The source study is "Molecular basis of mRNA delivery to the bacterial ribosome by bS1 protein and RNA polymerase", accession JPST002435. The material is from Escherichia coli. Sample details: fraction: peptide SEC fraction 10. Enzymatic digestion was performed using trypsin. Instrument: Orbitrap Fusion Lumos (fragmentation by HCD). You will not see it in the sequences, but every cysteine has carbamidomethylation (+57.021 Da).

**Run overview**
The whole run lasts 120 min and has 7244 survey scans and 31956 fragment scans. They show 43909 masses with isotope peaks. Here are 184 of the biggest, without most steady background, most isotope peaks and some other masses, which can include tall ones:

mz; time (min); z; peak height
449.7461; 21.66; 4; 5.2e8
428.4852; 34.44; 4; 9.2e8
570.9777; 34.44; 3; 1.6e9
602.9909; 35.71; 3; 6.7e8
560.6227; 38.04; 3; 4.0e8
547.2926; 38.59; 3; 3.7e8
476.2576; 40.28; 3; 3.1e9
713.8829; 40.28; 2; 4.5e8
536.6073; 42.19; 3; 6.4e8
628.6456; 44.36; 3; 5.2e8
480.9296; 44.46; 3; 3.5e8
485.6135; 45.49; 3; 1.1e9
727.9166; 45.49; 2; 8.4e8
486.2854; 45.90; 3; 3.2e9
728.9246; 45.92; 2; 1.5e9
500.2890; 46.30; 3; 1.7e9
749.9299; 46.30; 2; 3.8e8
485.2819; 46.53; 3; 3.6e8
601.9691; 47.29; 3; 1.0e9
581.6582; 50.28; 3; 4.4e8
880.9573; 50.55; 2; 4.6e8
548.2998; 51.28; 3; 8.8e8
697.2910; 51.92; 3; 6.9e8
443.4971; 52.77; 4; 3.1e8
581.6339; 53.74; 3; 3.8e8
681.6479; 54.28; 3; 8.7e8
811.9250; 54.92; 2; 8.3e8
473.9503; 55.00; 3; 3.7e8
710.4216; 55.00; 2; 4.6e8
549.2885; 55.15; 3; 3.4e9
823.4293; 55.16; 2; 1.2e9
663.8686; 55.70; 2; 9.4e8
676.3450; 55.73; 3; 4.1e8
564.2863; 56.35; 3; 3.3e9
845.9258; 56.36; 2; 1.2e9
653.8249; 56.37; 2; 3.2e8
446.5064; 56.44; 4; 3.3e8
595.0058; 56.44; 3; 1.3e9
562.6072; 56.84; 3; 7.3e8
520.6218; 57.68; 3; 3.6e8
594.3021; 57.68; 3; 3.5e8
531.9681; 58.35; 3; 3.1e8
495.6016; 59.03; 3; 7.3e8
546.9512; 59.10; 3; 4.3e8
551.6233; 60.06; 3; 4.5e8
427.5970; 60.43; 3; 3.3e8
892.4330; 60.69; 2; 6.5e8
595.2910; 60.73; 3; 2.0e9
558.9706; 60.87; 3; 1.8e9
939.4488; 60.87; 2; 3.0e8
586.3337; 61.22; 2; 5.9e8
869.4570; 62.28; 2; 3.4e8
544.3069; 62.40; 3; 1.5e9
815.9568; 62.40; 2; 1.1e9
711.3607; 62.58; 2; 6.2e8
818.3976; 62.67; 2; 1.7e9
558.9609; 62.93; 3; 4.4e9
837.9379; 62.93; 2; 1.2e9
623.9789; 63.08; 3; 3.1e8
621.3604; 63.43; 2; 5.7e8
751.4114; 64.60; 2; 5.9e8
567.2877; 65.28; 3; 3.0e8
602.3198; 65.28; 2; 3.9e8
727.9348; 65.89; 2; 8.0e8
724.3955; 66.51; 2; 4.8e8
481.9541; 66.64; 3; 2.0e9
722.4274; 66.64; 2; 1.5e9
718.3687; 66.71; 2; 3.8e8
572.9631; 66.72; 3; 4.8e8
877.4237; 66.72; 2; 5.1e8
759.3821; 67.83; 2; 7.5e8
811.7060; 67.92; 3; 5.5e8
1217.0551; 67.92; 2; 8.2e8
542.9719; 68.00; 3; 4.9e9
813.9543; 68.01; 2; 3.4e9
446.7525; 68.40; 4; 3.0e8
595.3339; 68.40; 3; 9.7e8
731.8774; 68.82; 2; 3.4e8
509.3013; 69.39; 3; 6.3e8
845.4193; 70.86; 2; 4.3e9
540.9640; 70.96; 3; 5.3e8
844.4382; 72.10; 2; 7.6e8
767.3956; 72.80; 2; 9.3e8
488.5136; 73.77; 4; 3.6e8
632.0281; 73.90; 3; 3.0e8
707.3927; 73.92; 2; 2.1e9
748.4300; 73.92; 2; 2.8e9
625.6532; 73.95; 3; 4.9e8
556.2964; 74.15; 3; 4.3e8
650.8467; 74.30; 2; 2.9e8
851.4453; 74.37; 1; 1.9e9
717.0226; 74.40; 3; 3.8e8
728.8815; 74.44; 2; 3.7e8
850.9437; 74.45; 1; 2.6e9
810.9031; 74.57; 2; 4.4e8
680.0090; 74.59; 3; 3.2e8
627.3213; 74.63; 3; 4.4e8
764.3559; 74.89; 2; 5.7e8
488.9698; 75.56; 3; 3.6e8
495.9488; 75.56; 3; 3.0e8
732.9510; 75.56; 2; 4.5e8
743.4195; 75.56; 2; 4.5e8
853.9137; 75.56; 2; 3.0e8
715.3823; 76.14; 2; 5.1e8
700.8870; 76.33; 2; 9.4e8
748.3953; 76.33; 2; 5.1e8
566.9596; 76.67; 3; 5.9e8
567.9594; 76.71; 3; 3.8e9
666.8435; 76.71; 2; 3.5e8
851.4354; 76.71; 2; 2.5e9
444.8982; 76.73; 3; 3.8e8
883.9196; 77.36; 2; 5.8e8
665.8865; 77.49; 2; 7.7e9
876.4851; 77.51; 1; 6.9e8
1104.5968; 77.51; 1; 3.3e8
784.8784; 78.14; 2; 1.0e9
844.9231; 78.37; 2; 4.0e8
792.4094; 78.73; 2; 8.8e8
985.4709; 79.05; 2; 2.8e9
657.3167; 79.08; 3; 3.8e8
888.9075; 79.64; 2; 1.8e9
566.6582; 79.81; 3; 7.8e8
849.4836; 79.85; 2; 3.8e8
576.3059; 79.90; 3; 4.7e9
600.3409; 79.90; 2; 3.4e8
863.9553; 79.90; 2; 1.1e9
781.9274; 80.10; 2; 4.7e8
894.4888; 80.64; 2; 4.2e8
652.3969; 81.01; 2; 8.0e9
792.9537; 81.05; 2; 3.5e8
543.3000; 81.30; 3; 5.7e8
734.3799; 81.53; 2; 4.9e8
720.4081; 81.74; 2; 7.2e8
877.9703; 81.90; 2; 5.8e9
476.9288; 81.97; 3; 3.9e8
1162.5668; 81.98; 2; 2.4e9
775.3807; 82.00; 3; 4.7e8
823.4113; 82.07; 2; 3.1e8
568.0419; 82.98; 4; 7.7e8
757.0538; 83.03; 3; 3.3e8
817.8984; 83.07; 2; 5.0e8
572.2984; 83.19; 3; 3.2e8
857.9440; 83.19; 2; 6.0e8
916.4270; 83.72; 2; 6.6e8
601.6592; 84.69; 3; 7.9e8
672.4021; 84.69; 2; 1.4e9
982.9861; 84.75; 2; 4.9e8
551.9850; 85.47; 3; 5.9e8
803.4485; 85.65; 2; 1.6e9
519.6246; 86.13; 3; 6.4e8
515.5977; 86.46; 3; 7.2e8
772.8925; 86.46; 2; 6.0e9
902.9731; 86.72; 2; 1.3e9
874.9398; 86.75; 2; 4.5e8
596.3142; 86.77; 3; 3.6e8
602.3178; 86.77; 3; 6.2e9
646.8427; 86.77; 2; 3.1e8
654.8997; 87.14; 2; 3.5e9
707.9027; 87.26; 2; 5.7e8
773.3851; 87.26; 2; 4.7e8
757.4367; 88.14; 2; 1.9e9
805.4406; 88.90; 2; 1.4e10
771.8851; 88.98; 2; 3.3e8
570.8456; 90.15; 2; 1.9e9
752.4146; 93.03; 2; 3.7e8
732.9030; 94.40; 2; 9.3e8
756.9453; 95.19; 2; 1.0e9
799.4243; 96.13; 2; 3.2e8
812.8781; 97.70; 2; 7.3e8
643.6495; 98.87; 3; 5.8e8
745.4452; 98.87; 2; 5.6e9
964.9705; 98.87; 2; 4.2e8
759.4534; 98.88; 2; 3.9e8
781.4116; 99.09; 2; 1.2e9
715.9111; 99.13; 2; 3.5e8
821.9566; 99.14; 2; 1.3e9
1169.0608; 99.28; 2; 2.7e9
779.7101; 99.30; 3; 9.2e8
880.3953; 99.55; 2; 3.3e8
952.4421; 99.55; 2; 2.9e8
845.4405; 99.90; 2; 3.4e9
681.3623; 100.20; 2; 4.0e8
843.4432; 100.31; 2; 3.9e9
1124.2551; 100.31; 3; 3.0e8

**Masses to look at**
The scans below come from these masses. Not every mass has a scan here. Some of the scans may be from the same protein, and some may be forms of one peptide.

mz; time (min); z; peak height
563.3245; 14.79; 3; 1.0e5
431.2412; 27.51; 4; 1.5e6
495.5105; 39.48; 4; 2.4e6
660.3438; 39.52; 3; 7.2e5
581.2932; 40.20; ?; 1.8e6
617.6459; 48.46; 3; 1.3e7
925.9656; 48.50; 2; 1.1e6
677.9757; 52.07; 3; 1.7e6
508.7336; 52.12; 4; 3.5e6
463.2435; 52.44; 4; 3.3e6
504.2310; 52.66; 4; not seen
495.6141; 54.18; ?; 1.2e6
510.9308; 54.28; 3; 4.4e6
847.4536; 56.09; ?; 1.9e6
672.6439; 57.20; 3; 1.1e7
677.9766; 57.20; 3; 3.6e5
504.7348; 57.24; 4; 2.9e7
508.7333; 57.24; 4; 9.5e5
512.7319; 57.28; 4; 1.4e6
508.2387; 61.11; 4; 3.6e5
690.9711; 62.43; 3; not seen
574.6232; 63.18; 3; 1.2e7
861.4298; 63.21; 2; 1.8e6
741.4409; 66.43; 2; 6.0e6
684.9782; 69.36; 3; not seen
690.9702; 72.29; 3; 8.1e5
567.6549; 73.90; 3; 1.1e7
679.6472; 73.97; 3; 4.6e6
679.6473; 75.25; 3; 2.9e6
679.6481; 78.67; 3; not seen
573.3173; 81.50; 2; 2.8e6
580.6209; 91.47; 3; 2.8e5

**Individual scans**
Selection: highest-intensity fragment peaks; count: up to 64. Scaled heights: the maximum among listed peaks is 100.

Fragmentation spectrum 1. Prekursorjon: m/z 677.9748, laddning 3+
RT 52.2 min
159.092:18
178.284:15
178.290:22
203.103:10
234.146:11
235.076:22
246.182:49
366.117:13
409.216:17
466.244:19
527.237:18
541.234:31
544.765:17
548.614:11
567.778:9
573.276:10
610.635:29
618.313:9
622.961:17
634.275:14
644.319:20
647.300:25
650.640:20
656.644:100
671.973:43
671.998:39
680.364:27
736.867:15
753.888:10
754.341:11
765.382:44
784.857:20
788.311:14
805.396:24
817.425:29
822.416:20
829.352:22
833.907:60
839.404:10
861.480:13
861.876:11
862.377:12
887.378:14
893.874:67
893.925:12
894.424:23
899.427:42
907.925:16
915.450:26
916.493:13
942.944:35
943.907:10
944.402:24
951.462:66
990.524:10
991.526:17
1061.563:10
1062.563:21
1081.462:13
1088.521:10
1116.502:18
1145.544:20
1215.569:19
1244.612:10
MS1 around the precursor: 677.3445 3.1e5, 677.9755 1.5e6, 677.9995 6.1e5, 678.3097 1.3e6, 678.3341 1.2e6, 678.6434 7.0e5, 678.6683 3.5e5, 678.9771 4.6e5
Candidate peptides: {"M(ox)SMGHEVVGHWFNEEVK": "firm"}
From: UPF0231 protein YacL (yacL, P0A8E6)
Explained peaks: precursor-64(3+) (656.644), b15(2+) (893.874), y7 (951.462), y14(2+) (833.907), y2 (246.182), y6 (765.382), precursor-18(3+) (671.973), y15(2+) (899.427), y16(2+) (942.944), b10(2+) (541.234), y13(2+) (805.396), b9 (944.402), b2 (235.076), b14(2+) (829.352), y9 (1145.544), imm W (159.092), y8(2+) (544.765), y12(2+) (736.867), b11(2+) (634.275), b8 (887.378), b7 (788.311), b3 (366.117), b10 (1081.462), y10 (1244.612), y8 (1088.521), y9(2+) (573.276), y5 (618.313)

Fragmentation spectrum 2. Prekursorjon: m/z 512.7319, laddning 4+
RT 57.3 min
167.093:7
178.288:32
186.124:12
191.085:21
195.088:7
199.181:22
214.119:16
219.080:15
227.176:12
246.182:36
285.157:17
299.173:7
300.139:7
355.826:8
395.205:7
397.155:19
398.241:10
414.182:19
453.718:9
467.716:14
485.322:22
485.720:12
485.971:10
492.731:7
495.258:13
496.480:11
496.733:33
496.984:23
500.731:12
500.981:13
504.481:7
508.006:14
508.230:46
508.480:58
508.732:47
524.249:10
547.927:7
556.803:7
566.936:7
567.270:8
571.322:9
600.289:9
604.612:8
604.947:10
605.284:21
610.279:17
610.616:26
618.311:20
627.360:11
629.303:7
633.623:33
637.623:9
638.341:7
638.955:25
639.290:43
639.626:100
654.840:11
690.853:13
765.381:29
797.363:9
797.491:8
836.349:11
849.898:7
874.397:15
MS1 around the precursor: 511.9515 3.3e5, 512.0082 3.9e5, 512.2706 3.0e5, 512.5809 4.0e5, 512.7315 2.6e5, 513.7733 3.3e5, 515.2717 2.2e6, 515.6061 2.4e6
Relative to scan 1, the neutral mass is about 16.00 Da heavier. The peaks in common include that scan's y2, y5 and y6.
Candidate peptides: {"M(ox)SM(ox)GHEVVGHWFNEEVK": "fair", "MSM(ox)GHEVVGHW(ox)FNEEVK": "speculative"}
Too few site-determining ions to place the modification firmly.
From: UPF0231 protein YacL (yacL, P0A8E6)
Explained peaks, taking the likeliest candidate: precursor-17(4+) (508.480), precursor-17(4+) 13C (508.732), precursor-18(4+) (508.230), y2 (246.182), precursor-64(4+) (496.733), y6 (765.381), precursor-64(4+) 13C (496.984), y15(3+) (605.284), y5 (618.311), y7-17(2+) (467.716), y5-18 (600.289)

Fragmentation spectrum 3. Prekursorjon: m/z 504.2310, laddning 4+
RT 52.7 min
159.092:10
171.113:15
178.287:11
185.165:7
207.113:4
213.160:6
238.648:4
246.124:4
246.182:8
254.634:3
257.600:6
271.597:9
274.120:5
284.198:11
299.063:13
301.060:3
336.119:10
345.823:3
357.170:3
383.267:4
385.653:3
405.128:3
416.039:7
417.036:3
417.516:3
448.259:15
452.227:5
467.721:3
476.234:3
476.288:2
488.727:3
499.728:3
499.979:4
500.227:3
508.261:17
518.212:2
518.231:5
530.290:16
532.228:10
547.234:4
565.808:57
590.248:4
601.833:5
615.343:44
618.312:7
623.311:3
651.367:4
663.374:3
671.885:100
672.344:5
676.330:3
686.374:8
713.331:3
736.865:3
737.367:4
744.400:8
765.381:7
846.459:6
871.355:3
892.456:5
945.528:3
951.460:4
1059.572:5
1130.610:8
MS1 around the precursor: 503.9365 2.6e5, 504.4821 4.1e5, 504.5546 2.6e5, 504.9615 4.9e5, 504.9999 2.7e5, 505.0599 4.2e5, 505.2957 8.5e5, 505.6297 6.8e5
Candidate peptides: {"M(ox)S(-h2o)MGHEVVGHWFNEEVK": "tentative", "MS(-h2o)M(ox)GHEVVGHWFNEEVK": "tentative"}
Too few site-determining ions to place the modification firmly.
From: UPF0231 protein YacL (yacL, P0A8E6)
Explained peaks, taking the likeliest candidate: b6(2+) (336.119), b10(2+) (532.228), imm W (159.092), b5(2+) (271.597), y2 (246.182), y6 (765.381), y5 (618.312), y11(2+) (672.344), precursor-17(4+) (499.979), b14(3+) (547.234), y7 (951.460), b15(3+) (590.248), y12(2+) 13C (737.367), b7(2+) (385.653), y12(2+) (736.865), b4 (405.128), precursor-17(4+) 13C (500.227), precursor-18(4+) (499.728), y7(2+) (476.234), y7-17(2+) (467.721)

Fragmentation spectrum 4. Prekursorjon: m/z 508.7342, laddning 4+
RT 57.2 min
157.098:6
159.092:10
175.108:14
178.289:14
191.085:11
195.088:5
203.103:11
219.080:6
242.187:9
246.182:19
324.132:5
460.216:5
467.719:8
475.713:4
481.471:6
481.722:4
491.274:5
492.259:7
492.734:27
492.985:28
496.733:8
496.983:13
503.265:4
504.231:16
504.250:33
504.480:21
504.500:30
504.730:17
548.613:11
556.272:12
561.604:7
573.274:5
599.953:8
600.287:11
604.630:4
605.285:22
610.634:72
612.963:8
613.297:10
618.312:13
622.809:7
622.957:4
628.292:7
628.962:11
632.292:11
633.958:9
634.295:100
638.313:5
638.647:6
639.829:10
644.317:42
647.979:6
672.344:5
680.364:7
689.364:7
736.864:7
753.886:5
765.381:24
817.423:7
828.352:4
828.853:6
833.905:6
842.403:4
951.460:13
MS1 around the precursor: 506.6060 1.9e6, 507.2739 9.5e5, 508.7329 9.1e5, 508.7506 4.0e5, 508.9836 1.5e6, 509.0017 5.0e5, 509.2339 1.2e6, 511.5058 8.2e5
Same neutral mass as scan 1, in a different charge state, but 5 min later. A modification may sit on another residue here, which would move the fragments between the two sites. The peaks in common include that scan's y2, y5, y6, y7, y9(2+), y12(2+) and y14(2+).
Candidate peptides: {"MSM(ox)GHEVVGHWFNEEVK": "good", "M(ox)SMGHEVVGHWFNEEVK": "speculative"}
Too few site-determining ions to place the modification firmly.
From: UPF0231 protein YacL (yacL, P0A8E6)
Explained peaks, taking the likeliest candidate: y16(3+) (634.295), precursor-64(4+) 13C (492.985), precursor-64(4+) (492.734), y6 (765.381), y15(3+) (605.285), precursor-17(4+) (504.480), y2 (246.182), precursor-17(4+) 13C (504.730), precursor-18(4+) (504.231), y7 (951.460), y5 (618.312), y14(3+) (556.272), a2 (191.085), imm W (159.092), y7-17(2+) (467.719), y12(2+) (736.864), y10(2+) (622.809), y14(2+) (833.905), b2 (219.080), y11(2+) (672.344), y9(2+) (573.274), int. GHE (324.132)

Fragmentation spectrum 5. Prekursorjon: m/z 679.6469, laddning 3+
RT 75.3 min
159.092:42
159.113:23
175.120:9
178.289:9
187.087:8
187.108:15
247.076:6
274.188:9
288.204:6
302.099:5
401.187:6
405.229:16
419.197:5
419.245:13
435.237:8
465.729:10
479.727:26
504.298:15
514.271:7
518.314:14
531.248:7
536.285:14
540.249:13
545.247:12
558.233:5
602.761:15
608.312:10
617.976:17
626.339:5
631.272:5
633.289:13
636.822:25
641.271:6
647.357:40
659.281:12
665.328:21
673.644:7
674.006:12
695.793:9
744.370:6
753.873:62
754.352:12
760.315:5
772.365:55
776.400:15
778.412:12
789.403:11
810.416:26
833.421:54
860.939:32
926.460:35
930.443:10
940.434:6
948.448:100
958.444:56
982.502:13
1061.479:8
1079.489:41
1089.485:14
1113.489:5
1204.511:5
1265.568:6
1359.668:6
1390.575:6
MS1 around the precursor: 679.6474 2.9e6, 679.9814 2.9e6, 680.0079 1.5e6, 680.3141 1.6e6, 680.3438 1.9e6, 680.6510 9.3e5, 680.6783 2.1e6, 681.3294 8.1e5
Candidate peptides: {"AGHEYTLWMDGEE(me)VMVR": "fair"}
From: UPF0231 protein YacL (yacL, P0A8E6), if the peptide is right
Explained peaks: y8 (948.448), b8 (958.444), b7 (772.365), y7 (833.421), imm W (159.092), y9 (1079.489), y5 (647.357), b8(2+) (479.727), y3 (405.229), b10(2+) (602.761), y6 (776.400), y4 (504.298), b9 (1089.485), y9(2+) (540.249), y10(2+) (633.289), b7-18 (754.352), b9(2+) (545.247), b6 (659.281), y8-18 (930.443), b12(2+) (695.793), y2 (274.188), y1 (175.120), y9-18 (1061.479), precursor-18(3+) (673.644), y9-18(2+) (531.248), b8-18 (940.434), a7 (744.370), int. MD (247.076), b6-18 (641.271), y10 (1265.568), b12 (1390.575), b5 (558.233), b10 (1204.511), int. DGE (302.099), b11(2+) (631.272)

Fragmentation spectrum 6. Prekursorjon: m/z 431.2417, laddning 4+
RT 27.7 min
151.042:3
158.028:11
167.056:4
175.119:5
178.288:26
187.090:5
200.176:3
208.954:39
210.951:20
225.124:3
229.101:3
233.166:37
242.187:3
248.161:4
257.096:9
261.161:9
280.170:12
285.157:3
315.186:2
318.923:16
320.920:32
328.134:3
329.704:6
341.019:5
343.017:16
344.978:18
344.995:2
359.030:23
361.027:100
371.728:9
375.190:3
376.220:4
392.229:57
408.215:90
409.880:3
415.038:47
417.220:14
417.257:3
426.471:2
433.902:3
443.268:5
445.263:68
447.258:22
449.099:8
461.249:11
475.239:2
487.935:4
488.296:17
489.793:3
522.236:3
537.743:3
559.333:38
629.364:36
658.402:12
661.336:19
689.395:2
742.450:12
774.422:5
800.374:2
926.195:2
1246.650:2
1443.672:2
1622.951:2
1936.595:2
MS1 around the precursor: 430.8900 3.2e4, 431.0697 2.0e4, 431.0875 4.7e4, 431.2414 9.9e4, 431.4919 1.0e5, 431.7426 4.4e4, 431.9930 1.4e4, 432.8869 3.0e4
Candidate peptides: no peptide assigned

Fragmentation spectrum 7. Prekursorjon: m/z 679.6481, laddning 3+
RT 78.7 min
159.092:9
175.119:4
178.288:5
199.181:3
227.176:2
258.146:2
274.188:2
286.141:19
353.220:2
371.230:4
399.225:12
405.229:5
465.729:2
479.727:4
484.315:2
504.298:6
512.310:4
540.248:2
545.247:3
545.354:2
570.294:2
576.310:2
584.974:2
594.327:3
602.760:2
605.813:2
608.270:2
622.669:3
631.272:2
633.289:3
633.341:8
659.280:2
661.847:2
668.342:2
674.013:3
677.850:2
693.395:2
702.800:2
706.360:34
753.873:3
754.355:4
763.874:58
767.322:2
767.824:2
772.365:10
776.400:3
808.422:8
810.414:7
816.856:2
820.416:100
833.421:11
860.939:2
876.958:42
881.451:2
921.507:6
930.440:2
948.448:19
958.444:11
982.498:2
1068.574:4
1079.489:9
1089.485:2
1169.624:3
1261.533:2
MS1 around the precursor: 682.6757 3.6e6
Candidate peptides: {"AGHEYTLWMDGE(me)EVMVR": "good"}
From: UPF0231 protein YacL (yacL, P0A8E6)
Explained peaks: y8 (948.448), b8 (958.444), y7 (833.421), b7 (772.365), imm W (159.092), y9 (1079.489), y5 (633.341), y4 (504.298), y3 (405.229), b7-18 (754.355), b8(2+) (479.727), y1 (175.119), y6 (776.400), b9(2+) (545.247), y10(2+) (633.289), b10(2+) (602.760), y8-18 (930.440), b9 (1089.485), b11 (1261.533), b13(2+) 13C (767.824), b13(2+) (767.322), b12(2+) (702.800), y2 (274.188), b6 (659.280), b14(2+) (816.856), b11(2+) (631.272), y9(2+) (540.248)

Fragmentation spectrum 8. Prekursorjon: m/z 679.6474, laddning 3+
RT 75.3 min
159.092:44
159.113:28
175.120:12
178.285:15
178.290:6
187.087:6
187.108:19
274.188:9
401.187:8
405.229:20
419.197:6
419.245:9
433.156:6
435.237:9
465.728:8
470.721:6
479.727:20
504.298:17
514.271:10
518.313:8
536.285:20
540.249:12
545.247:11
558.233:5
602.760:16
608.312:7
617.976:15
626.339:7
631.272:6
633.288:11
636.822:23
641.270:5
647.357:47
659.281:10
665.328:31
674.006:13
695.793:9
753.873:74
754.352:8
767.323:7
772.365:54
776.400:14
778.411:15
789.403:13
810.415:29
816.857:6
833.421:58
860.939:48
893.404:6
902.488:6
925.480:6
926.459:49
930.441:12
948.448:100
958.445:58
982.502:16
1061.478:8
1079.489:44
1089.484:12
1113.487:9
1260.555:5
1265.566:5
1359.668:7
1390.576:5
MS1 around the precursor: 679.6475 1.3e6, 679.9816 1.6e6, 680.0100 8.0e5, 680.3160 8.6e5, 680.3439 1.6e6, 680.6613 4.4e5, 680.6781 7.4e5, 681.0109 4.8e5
Same precursor as scan 7, but 3 min earlier. A modification may sit on another residue here, which would move the fragments between the two sites. Shared peaks include scan 7's y3, y4, y6, y7, y8, y9, y9(2+) and y10(2+).
Candidate peptides: {"AGHEYTLWMDGEE(me)VMVR": "good"}
From: UPF0231 protein YacL (yacL, P0A8E6)
Explained peaks: y8 (948.448), b8 (958.445), y7 (833.421), b7 (772.365), y5 (647.357), y9 (1079.489), imm W (159.092), b8(2+) (479.727), y3 (405.229), y4 (504.298), b10(2+) (602.760), y6 (776.400), y8-18 (930.441), y1 (175.120), y9(2+) (540.249), b9 (1089.484), y10(2+) (633.288), b9(2+) (545.247), b6 (659.281), b12(2+) (695.793), y2 (274.188), b7-18 (754.352), y9-18 (1061.478), b13(2+) (767.323), b14(2+) (816.857), b8-18(2+) (470.721), b11(2+) (631.272), int. WMD (433.156), b5 (558.233), b6-18 (641.270), b12 (1390.576), y10 (1265.566)

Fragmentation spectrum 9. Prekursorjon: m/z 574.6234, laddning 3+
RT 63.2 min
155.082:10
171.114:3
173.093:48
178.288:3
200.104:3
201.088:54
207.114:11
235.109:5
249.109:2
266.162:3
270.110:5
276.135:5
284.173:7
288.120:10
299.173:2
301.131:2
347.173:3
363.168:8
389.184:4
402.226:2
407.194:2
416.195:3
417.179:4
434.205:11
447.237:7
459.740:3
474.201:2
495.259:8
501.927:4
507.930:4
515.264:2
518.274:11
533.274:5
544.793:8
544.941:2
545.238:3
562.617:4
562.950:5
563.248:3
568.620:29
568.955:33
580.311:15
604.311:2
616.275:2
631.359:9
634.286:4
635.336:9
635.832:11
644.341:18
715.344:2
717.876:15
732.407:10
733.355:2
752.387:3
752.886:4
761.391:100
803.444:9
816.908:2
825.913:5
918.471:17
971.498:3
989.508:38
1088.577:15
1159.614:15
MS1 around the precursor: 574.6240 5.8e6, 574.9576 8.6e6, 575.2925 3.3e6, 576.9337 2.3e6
Candidate peptides: {"AESFQAVADATLAYHK": "firm"}
From: ADP-L-glycero-D-manno-heptose-6-epimerase (hldD, P67911)
Explained peaks: y14(2+) (761.391), b2 (201.088), a2 (173.093), y9 (989.508), precursor-18(3+) 13C (568.955), precursor-18(3+) (568.620), y12(2+) (644.341), y8 (918.471), y11(2+) (580.311), y13(2+) (717.876), y11 (1159.614), y10 (1088.577), int. SFQA (434.205), y4 (518.274), int. SF-28 (207.114), y12-17(2+) (635.832), b3 (288.120), y6 (732.407), y12-18(2+) (635.336), y7 (803.444), y5 (631.359), int. SFQ (363.168), y10(2+) (544.793), y9(2+) (495.259), y2 (284.173), y3 (447.237), int. SF (235.109), b3-18 (270.110), int. FQ (276.135), y15(2+) (825.913), y14(3+) (507.930), b4-18 (417.179), y14-18(2+) 13C (752.886), b6 (634.286), y14-18(2+) (752.387), int. QA (200.104), y2-18 (266.162), y9-18 (971.498), int. FQA (347.173), y8(2+) (459.740), b5 (563.248), int. AV (171.114), b5-18 (545.238), y7(2+) (402.226), y15-18(2+) (816.908), b6-18 (616.275), int. QAV (299.173), b7-18 (715.344), int. YH (301.131), b7 (733.355)

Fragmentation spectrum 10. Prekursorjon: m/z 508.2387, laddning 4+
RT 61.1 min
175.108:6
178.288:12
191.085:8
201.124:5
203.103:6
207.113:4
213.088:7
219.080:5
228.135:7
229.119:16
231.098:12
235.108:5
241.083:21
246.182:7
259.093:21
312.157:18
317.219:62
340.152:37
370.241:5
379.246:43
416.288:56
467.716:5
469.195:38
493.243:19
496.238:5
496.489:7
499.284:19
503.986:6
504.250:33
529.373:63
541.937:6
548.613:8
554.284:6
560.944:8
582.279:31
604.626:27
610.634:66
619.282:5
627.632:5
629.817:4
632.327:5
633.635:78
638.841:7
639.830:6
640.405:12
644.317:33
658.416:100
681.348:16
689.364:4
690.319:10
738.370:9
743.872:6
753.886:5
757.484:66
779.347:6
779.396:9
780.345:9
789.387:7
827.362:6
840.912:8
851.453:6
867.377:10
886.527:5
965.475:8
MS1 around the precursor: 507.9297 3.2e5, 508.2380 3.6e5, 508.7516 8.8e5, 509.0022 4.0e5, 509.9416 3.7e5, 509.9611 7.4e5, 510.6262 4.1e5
Candidate peptides: {"MSMGHEVVGHWFNE(me)EVK": "tentative", "MSMGHEVVGHWFNEE(me)VK": "tentative"}
Too few site-determining ions to place the modification firmly.
From: UPF0231 protein YacL (yacL, P0A8E6)
Explained peaks, taking the likeliest candidate: y16(3+) (633.635), y15(3+) (604.626), y6 (779.396), y7 (965.475), y14(2+) (840.912), a2 (191.085), y14(3+) (560.944), y2 (246.182), y12(2+) (743.872), y13(3+) (541.937), precursor-17(4+) (503.986), y5 (632.327), b2 (219.080), y10(2+) (629.817)

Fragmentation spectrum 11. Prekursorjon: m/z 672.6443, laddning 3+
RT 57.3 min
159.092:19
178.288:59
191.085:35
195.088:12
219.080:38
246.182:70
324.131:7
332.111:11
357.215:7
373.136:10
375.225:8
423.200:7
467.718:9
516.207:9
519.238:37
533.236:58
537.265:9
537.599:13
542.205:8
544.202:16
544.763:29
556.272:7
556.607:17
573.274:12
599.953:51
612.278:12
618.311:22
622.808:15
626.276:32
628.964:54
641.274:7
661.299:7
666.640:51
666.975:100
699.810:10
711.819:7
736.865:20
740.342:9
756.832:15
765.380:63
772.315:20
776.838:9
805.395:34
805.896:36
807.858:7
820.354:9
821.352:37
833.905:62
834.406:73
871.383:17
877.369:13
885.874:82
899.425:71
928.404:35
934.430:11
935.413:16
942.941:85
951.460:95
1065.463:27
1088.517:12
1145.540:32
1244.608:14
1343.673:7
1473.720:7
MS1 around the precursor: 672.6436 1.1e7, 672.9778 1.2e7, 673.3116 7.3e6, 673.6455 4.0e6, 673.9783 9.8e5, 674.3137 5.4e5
Against scan 1, the neutral mass is about 15.99 Da lighter. Recurring here: that scan's y9, y9(2+), y10, y12(2+), y13(2+), y14(2+), y15(2+) and y16(2+). Shifted by that mass: that scan's b2 to 219.080, b7 to 772.315, b8 to 871.383, b9 to 928.404, b10 to 1065.463.
Candidate peptides: {"MSMGHEVVGHWFNEEVK": "firm"}
From: UPF0231 protein YacL (yacL, P0A8E6)
Explained peaks: precursor-18(3+) 13C (666.975), y7 (951.460), y16(2+) (942.941), b15(2+) (885.874), y14(2+) 13C (834.406), y15(2+) (899.425), y2 (246.182), y6 (765.380), y14(2+) (833.905), b10(2+) (533.236), y16(3+) (628.964), y15(3+) (599.953), precursor-18(3+) (666.640), b2 (219.080), b14(2+) (821.352), y13(2+) 13C (805.896), a2 (191.085), b9 (928.404), y13(2+) (805.395), y9 (1145.540), b11(2+) (626.276), y8(2+) (544.763), b10 (1065.463), y5 (618.311), y12(2+) (736.865), b7 (772.315), imm W (159.092), b8 (871.383), b5 (544.202), b16(2+) (935.413), y10(2+) (622.808), b13(2+) (756.832), y10 (1244.608), b15-17(2+) (877.369), y8 (1088.517), y9(2+) (573.274), int. GH (195.088), b3-18 (332.111), y7-17 (934.430), b12(2+) (699.810), int. NEE (373.136), a5 (516.207), y7-17(2+) (467.718), y3 (375.225), y3-18 (357.215), int. GHE (324.131), y14(3+) (556.272), int. GHEV (423.200), y11 (1343.673)

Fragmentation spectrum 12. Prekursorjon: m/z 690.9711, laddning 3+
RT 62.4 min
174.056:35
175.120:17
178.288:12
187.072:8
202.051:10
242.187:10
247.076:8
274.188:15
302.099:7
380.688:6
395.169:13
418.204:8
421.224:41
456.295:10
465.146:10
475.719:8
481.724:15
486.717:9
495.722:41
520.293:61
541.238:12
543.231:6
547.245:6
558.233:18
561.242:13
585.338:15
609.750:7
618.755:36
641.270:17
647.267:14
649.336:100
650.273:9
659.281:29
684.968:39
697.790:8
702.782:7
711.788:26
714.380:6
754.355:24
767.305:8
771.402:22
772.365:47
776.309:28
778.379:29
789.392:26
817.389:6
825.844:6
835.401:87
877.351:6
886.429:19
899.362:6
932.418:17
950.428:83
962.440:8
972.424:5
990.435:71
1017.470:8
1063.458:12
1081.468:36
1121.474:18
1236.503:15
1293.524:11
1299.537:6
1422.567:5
Relative to scan 7, the neutral mass is about 33.97 Da heavier. Recurring here: that scan's b6, b7, y1 and y2. Shifted by that mass, divided by the ion's charge: scan 7's y10(2+) to 650.273.
Candidate peptides: {"AGHEYTLW(diox)MDGEEVM(ox)VR": "good"}
From: UPF0231 protein YacL (yacL, P0A8E6)
Explained peaks: y5 (649.336), y7 (835.401), y8 (950.428), b8 (990.435), y4 (520.293), b7 (772.365), y3 (421.224), b8(2+) (495.722), precursor-18(3+) (684.968), y9 (1081.468), b10(2+) (618.755), b6 (659.281), y6 (778.379), b13(2+) (776.309), b12(2+) (711.788), b7-18 (754.355), y7-64 (771.402), y8-64 (886.429), b5 (558.233), b9 (1121.474), y8-18 (932.418), y1 (175.120), b6-18 (641.270), y5-64 (585.338), b10 (1236.503), y2 (274.188), b11(2+) (647.267), b9(2+) (561.242), b4 (395.169), y9-18 (1063.458), y9(2+) (541.238), b11 (1293.524), y4-64 (456.295), int. W(diox)MD (465.146), y10(2+) (650.273), b8-18(2+) (486.717), y7(2+) (418.204), int. MD (247.076), a8 (962.440), int. GE (187.072), y9-64 (1017.470), y8(2+) (475.719), b13-18(2+) (767.305), b12-18(2+) (702.782), int. DGE (302.099), b10-18(2+) (609.750), y6-64 (714.380), y10 (1299.537), b14(2+) (825.844), y6-18(2+) (380.688), b15(2+) (899.362), y7-18 (817.389), b12 (1422.567), b8-18 (972.424)

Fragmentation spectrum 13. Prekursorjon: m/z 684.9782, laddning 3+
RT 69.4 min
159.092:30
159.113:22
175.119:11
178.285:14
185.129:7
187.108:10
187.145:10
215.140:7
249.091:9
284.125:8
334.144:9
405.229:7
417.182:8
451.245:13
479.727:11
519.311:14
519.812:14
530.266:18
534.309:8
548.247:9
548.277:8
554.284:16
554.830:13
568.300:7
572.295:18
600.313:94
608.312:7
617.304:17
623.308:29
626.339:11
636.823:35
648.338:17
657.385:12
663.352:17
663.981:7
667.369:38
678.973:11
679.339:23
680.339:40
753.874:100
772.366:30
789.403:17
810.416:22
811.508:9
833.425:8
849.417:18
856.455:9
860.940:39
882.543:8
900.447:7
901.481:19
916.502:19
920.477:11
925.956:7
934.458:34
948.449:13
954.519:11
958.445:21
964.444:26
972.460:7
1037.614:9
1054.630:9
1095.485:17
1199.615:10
Candidate peptides: {"AGHEYTLWMDGEE(me)VM(ox)VR": "speculative"}
From: UPF0231 protein YacL (yacL, P0A8E6), if the peptide is right
Explained peaks: b7 (772.366), imm W (159.092), y8 (964.444), b8 (958.445), y7 (849.417), y5 (663.352), y9 (1095.485), b8(2+) (479.727), precursor-18(3+) (678.973), y1 (175.119), y9(2+) (548.247), y8-64 (900.447)

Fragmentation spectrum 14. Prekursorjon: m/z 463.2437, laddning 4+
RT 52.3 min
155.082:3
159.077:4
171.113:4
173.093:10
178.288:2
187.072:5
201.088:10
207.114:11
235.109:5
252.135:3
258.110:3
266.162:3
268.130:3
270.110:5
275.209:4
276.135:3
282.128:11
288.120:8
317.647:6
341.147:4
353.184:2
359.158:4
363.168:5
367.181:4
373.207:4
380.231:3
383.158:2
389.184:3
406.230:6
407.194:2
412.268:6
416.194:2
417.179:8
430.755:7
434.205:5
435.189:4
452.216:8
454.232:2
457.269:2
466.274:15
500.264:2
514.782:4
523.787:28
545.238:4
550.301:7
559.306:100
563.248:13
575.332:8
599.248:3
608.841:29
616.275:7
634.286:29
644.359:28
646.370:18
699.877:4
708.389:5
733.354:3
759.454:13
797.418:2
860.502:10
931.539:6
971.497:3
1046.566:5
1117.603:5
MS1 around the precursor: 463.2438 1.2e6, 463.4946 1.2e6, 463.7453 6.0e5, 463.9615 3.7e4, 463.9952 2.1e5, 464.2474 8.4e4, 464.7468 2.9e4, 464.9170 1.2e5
Relative to scan 9, this peptide measures about 128.10 Da heavier. Recurring here: scan 9's b2, b3, b5, b6 and b7. Shifted by that mass: that scan's y2 to 412.268 (y3 here), y3 to 575.332 (y4 here), y4 to 646.370 (y5 here), y5 to 759.454 (y6 here), y6 to 860.502 (y7 here).
Candidate peptides: {"AESFQAVADATLAYHKK": "firm"}
From: ADP-L-glycero-D-manno-heptose-6-epimerase (hldD, P67911)
Explained peaks: y10(2+) (559.306), b6 (634.286), y11(2+) (608.841), y12(2+) (644.359), y9(2+) (523.787), y5 (646.370), y8(2+) (466.274), b5 (563.248), y6 (759.454), int. SF-28 (207.114), a2 (173.093), b2 (201.088), y7 (860.502), y4 (575.332), b4-18 (417.179), b3 (288.120), b6-18 (616.275), y10-18(2+) (550.301), y7(2+) (430.755), y3 (412.268), y11(3+) (406.230), y8 (931.539), b3-18 (270.110), y13(2+) (708.389), int. AD (187.072), y10 (1117.603), y9 (1046.566), int. SFQ (363.168), int. SF (235.109), int. SFQA (434.205), int. AV (171.113), y10(3+) (373.207), int. ADAT (359.158), b5-18 (545.238), b4 (435.189), y13-17(2+) (699.877), y2 (275.209), int. AD-28 (159.077), y9-18(2+) (514.782), int. HK (266.162), y6(2+) (380.231), int. FQ (276.135), int. ADA (258.110), b7 (733.354), a4 (407.194), y8-18(2+) (457.269), int. AYHK (500.264)

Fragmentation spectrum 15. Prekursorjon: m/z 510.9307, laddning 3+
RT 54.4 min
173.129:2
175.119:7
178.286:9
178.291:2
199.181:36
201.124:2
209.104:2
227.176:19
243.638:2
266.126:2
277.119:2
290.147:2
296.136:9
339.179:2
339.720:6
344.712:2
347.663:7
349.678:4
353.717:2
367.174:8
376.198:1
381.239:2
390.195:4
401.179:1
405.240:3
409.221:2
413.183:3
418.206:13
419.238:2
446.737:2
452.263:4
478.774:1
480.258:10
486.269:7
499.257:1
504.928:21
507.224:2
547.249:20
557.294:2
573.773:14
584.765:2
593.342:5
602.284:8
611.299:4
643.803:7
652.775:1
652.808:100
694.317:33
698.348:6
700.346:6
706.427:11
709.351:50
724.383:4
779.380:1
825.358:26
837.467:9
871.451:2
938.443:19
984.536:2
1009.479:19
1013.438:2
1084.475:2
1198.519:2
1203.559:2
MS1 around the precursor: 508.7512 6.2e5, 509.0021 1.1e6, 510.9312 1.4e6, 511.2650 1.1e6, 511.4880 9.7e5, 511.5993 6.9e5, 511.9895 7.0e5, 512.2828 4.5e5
Candidate peptides: {"ILTGHALMFEQDR": "firm"}
From: Nucleoid occlusion factor SlmA (slmA, Q8X580)
Explained peaks: y11(2+) (652.808), y12(2+) (709.351), a2 (199.181), y5 (694.317), y6 (825.358), precursor-18(3+) (504.928), y4 (547.249), y8 (1009.479), y7 (938.443), b2 (227.176), y9(2+) (573.773), y3 (418.206), b7 (706.427), b8 (837.467), int. TGH (296.136), int. TGHA (367.174), y10(2+) (602.284), y1 (175.119), y5(2+) (347.663), y11-18(2+) (643.803), y12-18(2+) (700.346), b6 (593.342), y6(2+) (413.183), int. HA (209.104), y2 (290.147), b7(2+) (353.717), b8(2+) (419.238), y10 (1203.559), int. LTGH (409.221), b7-18(2+) (344.712), int. GHA (266.126), b9 (984.536), int. FE (277.119), b10(2+) (557.294), y3-17 (401.179)

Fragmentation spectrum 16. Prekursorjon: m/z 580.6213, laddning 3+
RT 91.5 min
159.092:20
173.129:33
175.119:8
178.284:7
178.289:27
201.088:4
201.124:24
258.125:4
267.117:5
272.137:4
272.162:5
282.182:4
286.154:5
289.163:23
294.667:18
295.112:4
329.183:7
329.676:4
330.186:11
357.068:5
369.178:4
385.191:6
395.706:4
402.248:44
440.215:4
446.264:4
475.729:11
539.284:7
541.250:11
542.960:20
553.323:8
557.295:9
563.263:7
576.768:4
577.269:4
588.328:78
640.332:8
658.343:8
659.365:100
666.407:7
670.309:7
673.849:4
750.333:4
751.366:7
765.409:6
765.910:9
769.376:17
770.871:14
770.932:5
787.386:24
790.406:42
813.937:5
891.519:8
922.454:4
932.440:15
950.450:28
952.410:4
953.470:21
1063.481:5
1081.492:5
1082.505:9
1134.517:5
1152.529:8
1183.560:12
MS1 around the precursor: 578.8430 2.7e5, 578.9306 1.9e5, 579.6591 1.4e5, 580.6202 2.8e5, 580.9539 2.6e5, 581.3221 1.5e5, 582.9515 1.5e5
Candidate peptides: {"TVAEGVTEYMAWLNR": "firm"}
From: ADP-L-glycero-D-manno-heptose-6-epimerase (hldD, P67911)
Explained peaks: y5 (659.365), y4 (588.328), y3 (402.248), y6 (790.406), a2 (173.129), b9 (950.450), b2 (201.124), b8 (787.386), y2 (289.163), y7 (953.470), imm W (159.092), y4(2+) (294.667), b8-18 (769.376), b9-18 (932.440), y9 (1183.560), y5(2+) (330.186), y8 (1082.505), b6 (557.295), y1 (175.119), b11 (1152.529), b7-18 (640.332), b7 (658.343), b6-18 (539.284), b3 (272.162), b10 (1081.492), b10-18 (1063.481), y4-17(2+) (286.154), b11-18 (1134.517), int. YM-28 (267.117), y2-17 (272.137), y6(2+) (395.706), int. YM (295.112), int. AE (201.088), a9 (922.454), b5-18 (440.215), int. AW (258.125)
Likely co-fragmented peptide: LPALFCFPQILQHR (3+, m/z 580.65): b3 (282.182), y4 (553.323), y5 (666.407), y7 (891.519)

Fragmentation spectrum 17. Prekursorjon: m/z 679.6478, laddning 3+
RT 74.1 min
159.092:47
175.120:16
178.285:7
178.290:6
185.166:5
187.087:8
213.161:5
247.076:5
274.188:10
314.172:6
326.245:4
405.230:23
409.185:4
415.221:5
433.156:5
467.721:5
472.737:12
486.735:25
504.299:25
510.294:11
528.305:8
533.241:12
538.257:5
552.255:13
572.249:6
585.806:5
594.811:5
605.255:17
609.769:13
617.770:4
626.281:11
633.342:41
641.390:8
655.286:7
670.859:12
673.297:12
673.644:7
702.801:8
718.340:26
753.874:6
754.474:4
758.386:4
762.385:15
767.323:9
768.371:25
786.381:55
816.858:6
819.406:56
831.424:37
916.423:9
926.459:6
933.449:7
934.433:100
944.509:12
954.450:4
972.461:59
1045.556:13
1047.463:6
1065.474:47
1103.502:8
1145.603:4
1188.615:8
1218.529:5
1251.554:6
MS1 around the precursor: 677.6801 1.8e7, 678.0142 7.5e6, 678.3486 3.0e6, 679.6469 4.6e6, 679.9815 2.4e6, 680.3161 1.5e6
Same precursor as scan 7, but 5 min earlier. A modification may sit on another residue here, which would move the fragments between the two sites. Shared peaks include scan 7's b12(2+), b13(2+), b14(2+), y1, y2, y3, y4 and y5.
Candidate peptides: {"AGHE(me)YTLWMDGEEVMVR": "good"}
From: UPF0231 protein YacL (yacL, P0A8E6)
Explained peaks: y8 (934.433), b8 (972.461), y7 (819.406), b7 (786.381), imm W (159.092), y9 (1065.474), y5 (633.342), y4 (504.299), b7-18 (768.371), b8(2+) (486.735), y3 (405.230), y1 (175.120), y6 (762.385), b10(2+) (609.769), b9(2+) (552.255), b6 (673.297), y9(2+) (533.241), y10(2+) (626.281), y2 (274.188), b13(2+) (767.323), y8-18 (916.423), b9 (1103.502), b12(2+) (702.801), b6-18 (655.286), precursor-18(3+) (673.644), y9-18 (1047.463), b5 (572.249), b14(2+) (816.858), y10 (1251.554), int. MD (247.076), y8(2+) (467.721), int. WMD (433.156), b10 (1218.529), b8-18 (954.450), a7 (758.386), b4 (409.185), y10-17(2+) (617.770)

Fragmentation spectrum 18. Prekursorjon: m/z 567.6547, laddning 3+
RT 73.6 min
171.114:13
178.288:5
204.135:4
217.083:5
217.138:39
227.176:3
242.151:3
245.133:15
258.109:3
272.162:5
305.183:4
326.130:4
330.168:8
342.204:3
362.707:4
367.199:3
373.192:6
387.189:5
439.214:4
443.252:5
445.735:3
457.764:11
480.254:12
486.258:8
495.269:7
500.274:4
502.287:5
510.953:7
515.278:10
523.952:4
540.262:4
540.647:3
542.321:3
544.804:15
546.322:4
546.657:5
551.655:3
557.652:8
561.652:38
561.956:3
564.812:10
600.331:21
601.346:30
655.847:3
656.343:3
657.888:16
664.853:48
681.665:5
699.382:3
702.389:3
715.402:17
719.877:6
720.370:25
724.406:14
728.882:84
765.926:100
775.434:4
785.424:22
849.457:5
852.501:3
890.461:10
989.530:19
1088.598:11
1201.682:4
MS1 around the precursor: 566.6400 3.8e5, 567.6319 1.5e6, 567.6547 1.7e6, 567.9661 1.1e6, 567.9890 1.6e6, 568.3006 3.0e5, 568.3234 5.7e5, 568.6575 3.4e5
Candidate peptides: {"GITDILVVDNLKDGTK": "firm"}
From: ADP-L-glycero-D-manno-heptose-6-epimerase (hldD, P67911)
Explained peaks: y14(2+) (765.926), precursor-18(3+) (561.652), y11(2+) (601.346), y9 (989.530), y13(2+) (715.402), y12(2+) (657.888), y10(2+) (544.804), b2 (171.114), y10 (1088.598), y8 (890.461), int. ITD (330.168), y14(3+) (510.953), y9(2+) (495.269), int. ITDI (443.252), int. TD (217.083), b3 (272.162), b4 (387.189), y11 (1201.682), y7 (775.434), b5 (500.274), y3 (305.183), y8(2+) (445.735), int. DIL (342.204), int. IL (227.176)
Likely co-fragmented peptide: KM(ox)ALELFKPFIYGK (3+, m/z 567.65): y2 (204.135), y3 (367.199), b6 (702.389), y6 (724.406), b7 (849.457), y7 (852.501)

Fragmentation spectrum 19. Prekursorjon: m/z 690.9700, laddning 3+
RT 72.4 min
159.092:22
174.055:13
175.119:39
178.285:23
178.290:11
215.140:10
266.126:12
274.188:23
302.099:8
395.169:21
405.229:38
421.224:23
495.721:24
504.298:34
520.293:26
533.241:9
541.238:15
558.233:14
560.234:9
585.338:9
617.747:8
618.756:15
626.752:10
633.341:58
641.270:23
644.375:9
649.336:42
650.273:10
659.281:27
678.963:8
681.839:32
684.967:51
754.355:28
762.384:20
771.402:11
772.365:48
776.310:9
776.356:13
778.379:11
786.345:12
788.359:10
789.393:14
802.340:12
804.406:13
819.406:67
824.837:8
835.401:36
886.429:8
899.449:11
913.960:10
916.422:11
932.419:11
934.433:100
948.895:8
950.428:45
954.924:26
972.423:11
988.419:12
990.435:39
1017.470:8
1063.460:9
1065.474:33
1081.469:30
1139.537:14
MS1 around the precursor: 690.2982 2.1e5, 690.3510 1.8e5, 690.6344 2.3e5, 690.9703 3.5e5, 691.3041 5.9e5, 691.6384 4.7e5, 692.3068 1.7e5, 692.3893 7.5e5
Candidate peptides: {"AGHEYTLW(diox)M(ox)DGEEVMVR": "tentative", "AGHEYTLW(diox)MDGEEVM(ox)VR": "tentative"}
Too few site-determining ions to place the modification firmly.
From: UPF0231 protein YacL (yacL, P0A8E6)
Explained peaks, taking the likeliest candidate: y8 (934.433), y7 (819.406), y5 (633.341), precursor-18(3+) (684.967), b7 (772.365), b8 (990.435), y1 (175.119), y3 (405.229), y4 (504.298), y9 (1081.469), b7-18 (754.355), b6 (659.281), b8(2+) (495.721), y2 (274.188), b6-18 (641.270), imm W (159.092), b4 (395.169), y6 (762.384), y9(2+) (541.238), b5 (558.233), b3 (266.126), b8-18 (972.423), y8-18 (916.422), int. TL (215.140), b10(2+) (626.752), y10(2+) (650.273), b9-18(2+) (560.234), y9-18 (1063.460), b10-18(2+) (617.747), b14-18(2+) (824.837), y9-64 (1017.470), int. DGE (302.099), b16(2+) (948.895)

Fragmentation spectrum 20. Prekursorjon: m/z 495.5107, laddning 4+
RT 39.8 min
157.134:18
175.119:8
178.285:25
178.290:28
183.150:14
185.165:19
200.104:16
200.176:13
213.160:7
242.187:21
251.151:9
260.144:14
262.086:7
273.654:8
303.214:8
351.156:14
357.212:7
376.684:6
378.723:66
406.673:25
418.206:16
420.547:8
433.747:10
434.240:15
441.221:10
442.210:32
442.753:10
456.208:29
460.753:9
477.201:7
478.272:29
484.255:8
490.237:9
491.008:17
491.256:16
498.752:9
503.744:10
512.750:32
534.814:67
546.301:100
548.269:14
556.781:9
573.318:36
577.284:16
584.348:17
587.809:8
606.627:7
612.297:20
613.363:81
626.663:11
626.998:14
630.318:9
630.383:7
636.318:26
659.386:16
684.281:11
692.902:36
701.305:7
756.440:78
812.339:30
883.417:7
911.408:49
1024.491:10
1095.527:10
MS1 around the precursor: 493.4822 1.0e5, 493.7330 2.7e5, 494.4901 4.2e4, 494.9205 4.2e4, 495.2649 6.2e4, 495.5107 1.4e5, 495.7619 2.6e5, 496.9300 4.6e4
Candidate peptides: {"TCIHGDQVLAQPLGADRK": "firm"}
From: Ribonuclease R (rnr, P21499)
Explained peaks: y5 (546.301), y7 (756.440), y10(2+) (534.814), y7(2+) (378.723), b8 (911.408), y16(3+) (573.318), b9(2+) (512.750), b7 (812.339), y9(2+) (478.272), b8(2+) (456.208), b7(2+) (406.673), b11(2+) (612.297), int. VL-28 (185.165), y11(2+) (584.348), precursor-18(4+) (491.008), y6 (659.386), int. AQ (200.104), precursor-17(4+) (491.256), y8-17(2+) (434.240), y17(3+) 13C (626.998), b10(2+) (548.269), b6 (684.281), y17(3+) (626.663), b9 (1024.491), y8-18(2+) (433.747), y8(2+) (442.753), b9-18(2+) (503.744), b10 (1095.527), int. IH (251.151), y5(2+) (273.654), y2 (303.214), int. VL (213.160), b2 (262.086), a8 (883.417)

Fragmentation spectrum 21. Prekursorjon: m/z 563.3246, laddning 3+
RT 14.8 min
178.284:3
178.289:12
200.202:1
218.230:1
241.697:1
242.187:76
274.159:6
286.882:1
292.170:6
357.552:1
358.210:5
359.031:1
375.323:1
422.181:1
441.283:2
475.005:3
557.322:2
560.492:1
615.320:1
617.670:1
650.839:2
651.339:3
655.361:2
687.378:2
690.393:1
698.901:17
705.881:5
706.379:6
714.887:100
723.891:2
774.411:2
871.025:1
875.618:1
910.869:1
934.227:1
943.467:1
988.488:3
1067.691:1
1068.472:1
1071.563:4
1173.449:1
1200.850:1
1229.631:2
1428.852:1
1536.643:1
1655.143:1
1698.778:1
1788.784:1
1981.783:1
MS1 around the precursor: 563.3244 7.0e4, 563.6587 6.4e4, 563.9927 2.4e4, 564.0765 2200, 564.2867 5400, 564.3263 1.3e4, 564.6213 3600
Candidate peptides: unidentified

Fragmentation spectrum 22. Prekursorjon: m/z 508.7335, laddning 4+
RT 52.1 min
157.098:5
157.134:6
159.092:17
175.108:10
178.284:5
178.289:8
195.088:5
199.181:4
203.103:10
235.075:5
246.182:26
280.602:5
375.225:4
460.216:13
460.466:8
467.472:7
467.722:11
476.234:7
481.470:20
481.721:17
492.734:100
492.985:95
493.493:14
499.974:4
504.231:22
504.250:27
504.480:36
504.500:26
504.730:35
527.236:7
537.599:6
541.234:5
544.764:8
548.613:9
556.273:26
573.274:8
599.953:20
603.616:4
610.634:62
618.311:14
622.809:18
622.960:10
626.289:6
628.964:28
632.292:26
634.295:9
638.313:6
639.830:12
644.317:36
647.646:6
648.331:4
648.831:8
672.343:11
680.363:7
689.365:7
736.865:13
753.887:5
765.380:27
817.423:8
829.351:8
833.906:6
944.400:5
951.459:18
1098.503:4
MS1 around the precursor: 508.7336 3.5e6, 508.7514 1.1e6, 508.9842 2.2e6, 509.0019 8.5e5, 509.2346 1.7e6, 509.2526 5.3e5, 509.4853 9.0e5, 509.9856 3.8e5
The same neutral mass as scan 1, at another charge and at about the same time. Recurring here: scan 1's y2, y5, y6, y7, y8(2+), y9(2+), y12(2+) and y14(2+).
Candidate peptides: {"M(ox)SMGHEVVGHWFNEEVK": "good", "MSM(ox)GHEVVGHWFNEEVK": "speculative"}
Too few site-determining ions to place the modification firmly.
From: UPF0231 protein YacL (yacL, P0A8E6)
Explained peaks, taking the likeliest candidate: precursor-64(4+) (492.734), precursor-64(4+) 13C (492.985), precursor-17(4+) (504.480), precursor-17(4+) 13C (504.730), y16(3+) (628.964), y6 (765.380), y2 (246.182), y14(3+) (556.273), precursor-18(4+) (504.231), y15(3+) (599.953), y7 (951.459), y10(2+) (622.809), imm W (159.092), y5 (618.311), y12(2+) (736.865), y11(2+) (672.343), y7-17(2+) (467.722), y9(2+) (573.274), y8(2+) (544.764), b14(2+) (829.351), y7(2+) (476.234), y14(2+) (833.906), b2 (235.075), b5(2+) (280.602), b10(2+) (541.234), b9 (944.400), y3 (375.225)

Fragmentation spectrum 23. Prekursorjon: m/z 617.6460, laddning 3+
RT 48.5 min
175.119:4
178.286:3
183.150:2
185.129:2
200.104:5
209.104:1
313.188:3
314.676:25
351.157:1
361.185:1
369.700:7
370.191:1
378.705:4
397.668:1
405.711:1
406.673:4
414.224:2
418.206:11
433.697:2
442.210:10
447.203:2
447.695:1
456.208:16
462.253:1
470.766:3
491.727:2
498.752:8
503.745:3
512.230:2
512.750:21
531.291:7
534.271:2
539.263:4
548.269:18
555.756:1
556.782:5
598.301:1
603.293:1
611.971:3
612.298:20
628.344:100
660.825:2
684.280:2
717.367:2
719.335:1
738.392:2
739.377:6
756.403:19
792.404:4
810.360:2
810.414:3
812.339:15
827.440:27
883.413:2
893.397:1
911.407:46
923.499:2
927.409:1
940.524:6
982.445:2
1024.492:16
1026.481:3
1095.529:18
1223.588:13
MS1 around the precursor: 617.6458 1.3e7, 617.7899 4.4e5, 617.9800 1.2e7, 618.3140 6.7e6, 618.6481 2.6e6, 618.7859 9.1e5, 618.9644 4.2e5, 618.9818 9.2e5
Compared with scan 20, the neutral mass is about 128.10 Da lighter. Shared peaks include scan 20's b7(2+), b8, b8(2+), b9, b9(2+), b10, b10(2+) and b11(2+). Shifted by that mass, divided by the ion's charge: that scan's y2 to 175.119 (y1 here), y5 to 418.206 (y4 here), y6 to 531.291 (y5 here), y7 to 628.344 (y6 here), y7(2+) to 314.676 (y6(2+) here).
Candidate peptides: {"TCIHGDQVLAQPLGADR": "firm"}
From: Ribonuclease R (rnr, P21499)
Explained peaks: y6 (628.344), b8 (911.407), y8 (827.440), y6(2+) (314.676), b9(2+) (512.750), b11(2+) (612.298), y7 (756.403), b10(2+) (548.269), b10 (1095.529), b8(2+) (456.208), b9 (1024.492), b7 (812.339), b11 (1223.588), y4 (418.206), y7-18(2+) (369.700), y5 (531.291), y9 (940.524), y7-17 (739.377), int. AQ (200.104), b7(2+) (406.673), y1 (175.119), b10-18(2+) (539.263), y7(2+) (378.705), int. LAQ (313.188), precursor-17(3+) (611.971), b9-18(2+) (503.745), y8-17 (810.414), y9(2+) (470.766), y8(2+) (414.224), b6 (684.280), y9-17 (923.499), int. LA (185.129), b8-18(2+) (447.203), b13(2+) (717.367), a8 (883.413), y7-18 (738.392), b12(2+) (660.825), b4 (512.230), b11-18(2+) (603.293), b8-17(2+) (447.695), y8-17(2+) (405.711), y9-17(2+) (462.253), b7-18(2+) (397.668), b8-18 (893.397), y3 (361.185), y7-17(2+) (370.191)

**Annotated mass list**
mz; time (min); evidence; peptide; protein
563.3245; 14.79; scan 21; unknown; -
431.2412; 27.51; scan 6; unknown; -
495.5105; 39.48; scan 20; TCIHGDQVLAQPLGADRK; rnr
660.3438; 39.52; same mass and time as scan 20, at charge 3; TCIHGDQVLAQPLGADRK; rnr
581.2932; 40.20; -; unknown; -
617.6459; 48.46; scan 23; TCIHGDQVLAQPLGADR; rnr
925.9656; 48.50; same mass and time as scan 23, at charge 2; TCIHGDQVLAQPLGADR; rnr
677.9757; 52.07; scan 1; M(ox)SMGHEVVGHWFNEEVK; yacL
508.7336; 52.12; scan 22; M(ox)SMGHEVVGHWFNEEVK (site uncertain); yacL
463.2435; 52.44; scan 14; AESFQAVADATLAYHKK; hldD
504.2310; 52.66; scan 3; M(ox)S(-h2o)MGHEVVGHWFNEEVK (site uncertain); yacL
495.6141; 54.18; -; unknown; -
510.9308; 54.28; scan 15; ILTGHALMFEQDR; slmA
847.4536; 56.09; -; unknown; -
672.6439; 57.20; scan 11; MSMGHEVVGHWFNEEVK; yacL
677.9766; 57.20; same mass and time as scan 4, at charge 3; MSM(ox)GHEVVGHWFNEEVK (site uncertain); yacL
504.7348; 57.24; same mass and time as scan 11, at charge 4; MSMGHEVVGHWFNEEVK; yacL
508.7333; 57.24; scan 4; MSM(ox)GHEVVGHWFNEEVK (site uncertain); yacL
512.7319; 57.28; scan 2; M(ox)SM(ox)GHEVVGHWFNEEVK (site uncertain); yacL
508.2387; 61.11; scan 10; MSMGHEVVGHWFNE(me)EVK (site uncertain); yacL
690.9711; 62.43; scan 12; AGHEYTLW(diox)MDGEEVM(ox)VR; yacL
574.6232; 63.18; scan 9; AESFQAVADATLAYHK; hldD
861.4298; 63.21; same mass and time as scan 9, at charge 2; AESFQAVADATLAYHK; hldD
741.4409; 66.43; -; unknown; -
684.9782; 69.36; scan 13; AGHEYTLWMDGEE(me)VM(ox)VR (only a guess); yacL, if the peptide is right
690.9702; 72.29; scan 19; AGHEYTLW(diox)M(ox)DGEEVMVR (site uncertain); yacL
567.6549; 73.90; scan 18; GITDILVVDNLKDGTK; hldD
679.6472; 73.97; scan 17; AGHE(me)YTLWMDGEEVMVR; yacL
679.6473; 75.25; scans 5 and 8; AGHEYTLWMDGEE(me)VMVR; yacL
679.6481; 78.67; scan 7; AGHEYTLWMDGE(me)EVMVR; yacL
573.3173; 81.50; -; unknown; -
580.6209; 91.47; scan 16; TVAEGVTEYMAWLNR; hldD

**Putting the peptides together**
- Scans 1, 2, 3, 4, 7, 8, 10, 11, 12, 17, 19 and 22: 2 peptides of UPF0231 protein YacL (yacL, P0A8E6). These scans cover residues 17-33 and 59-75 of its 120 residues. Scans 5 and 13 may belong here too.
- Scans 9, 14, 16 and 18: 4 peptides of ADP-L-glycero-D-manno-heptose-6-epimerase (hldD, P67911). These scans cover residues 23-38, 240-256 and 294-308 of its 310 residues.
- Scans 20 and 23: 2 peptides of Ribonuclease R (rnr, P21499). These scans cover residues 117-134 of its 813 residues.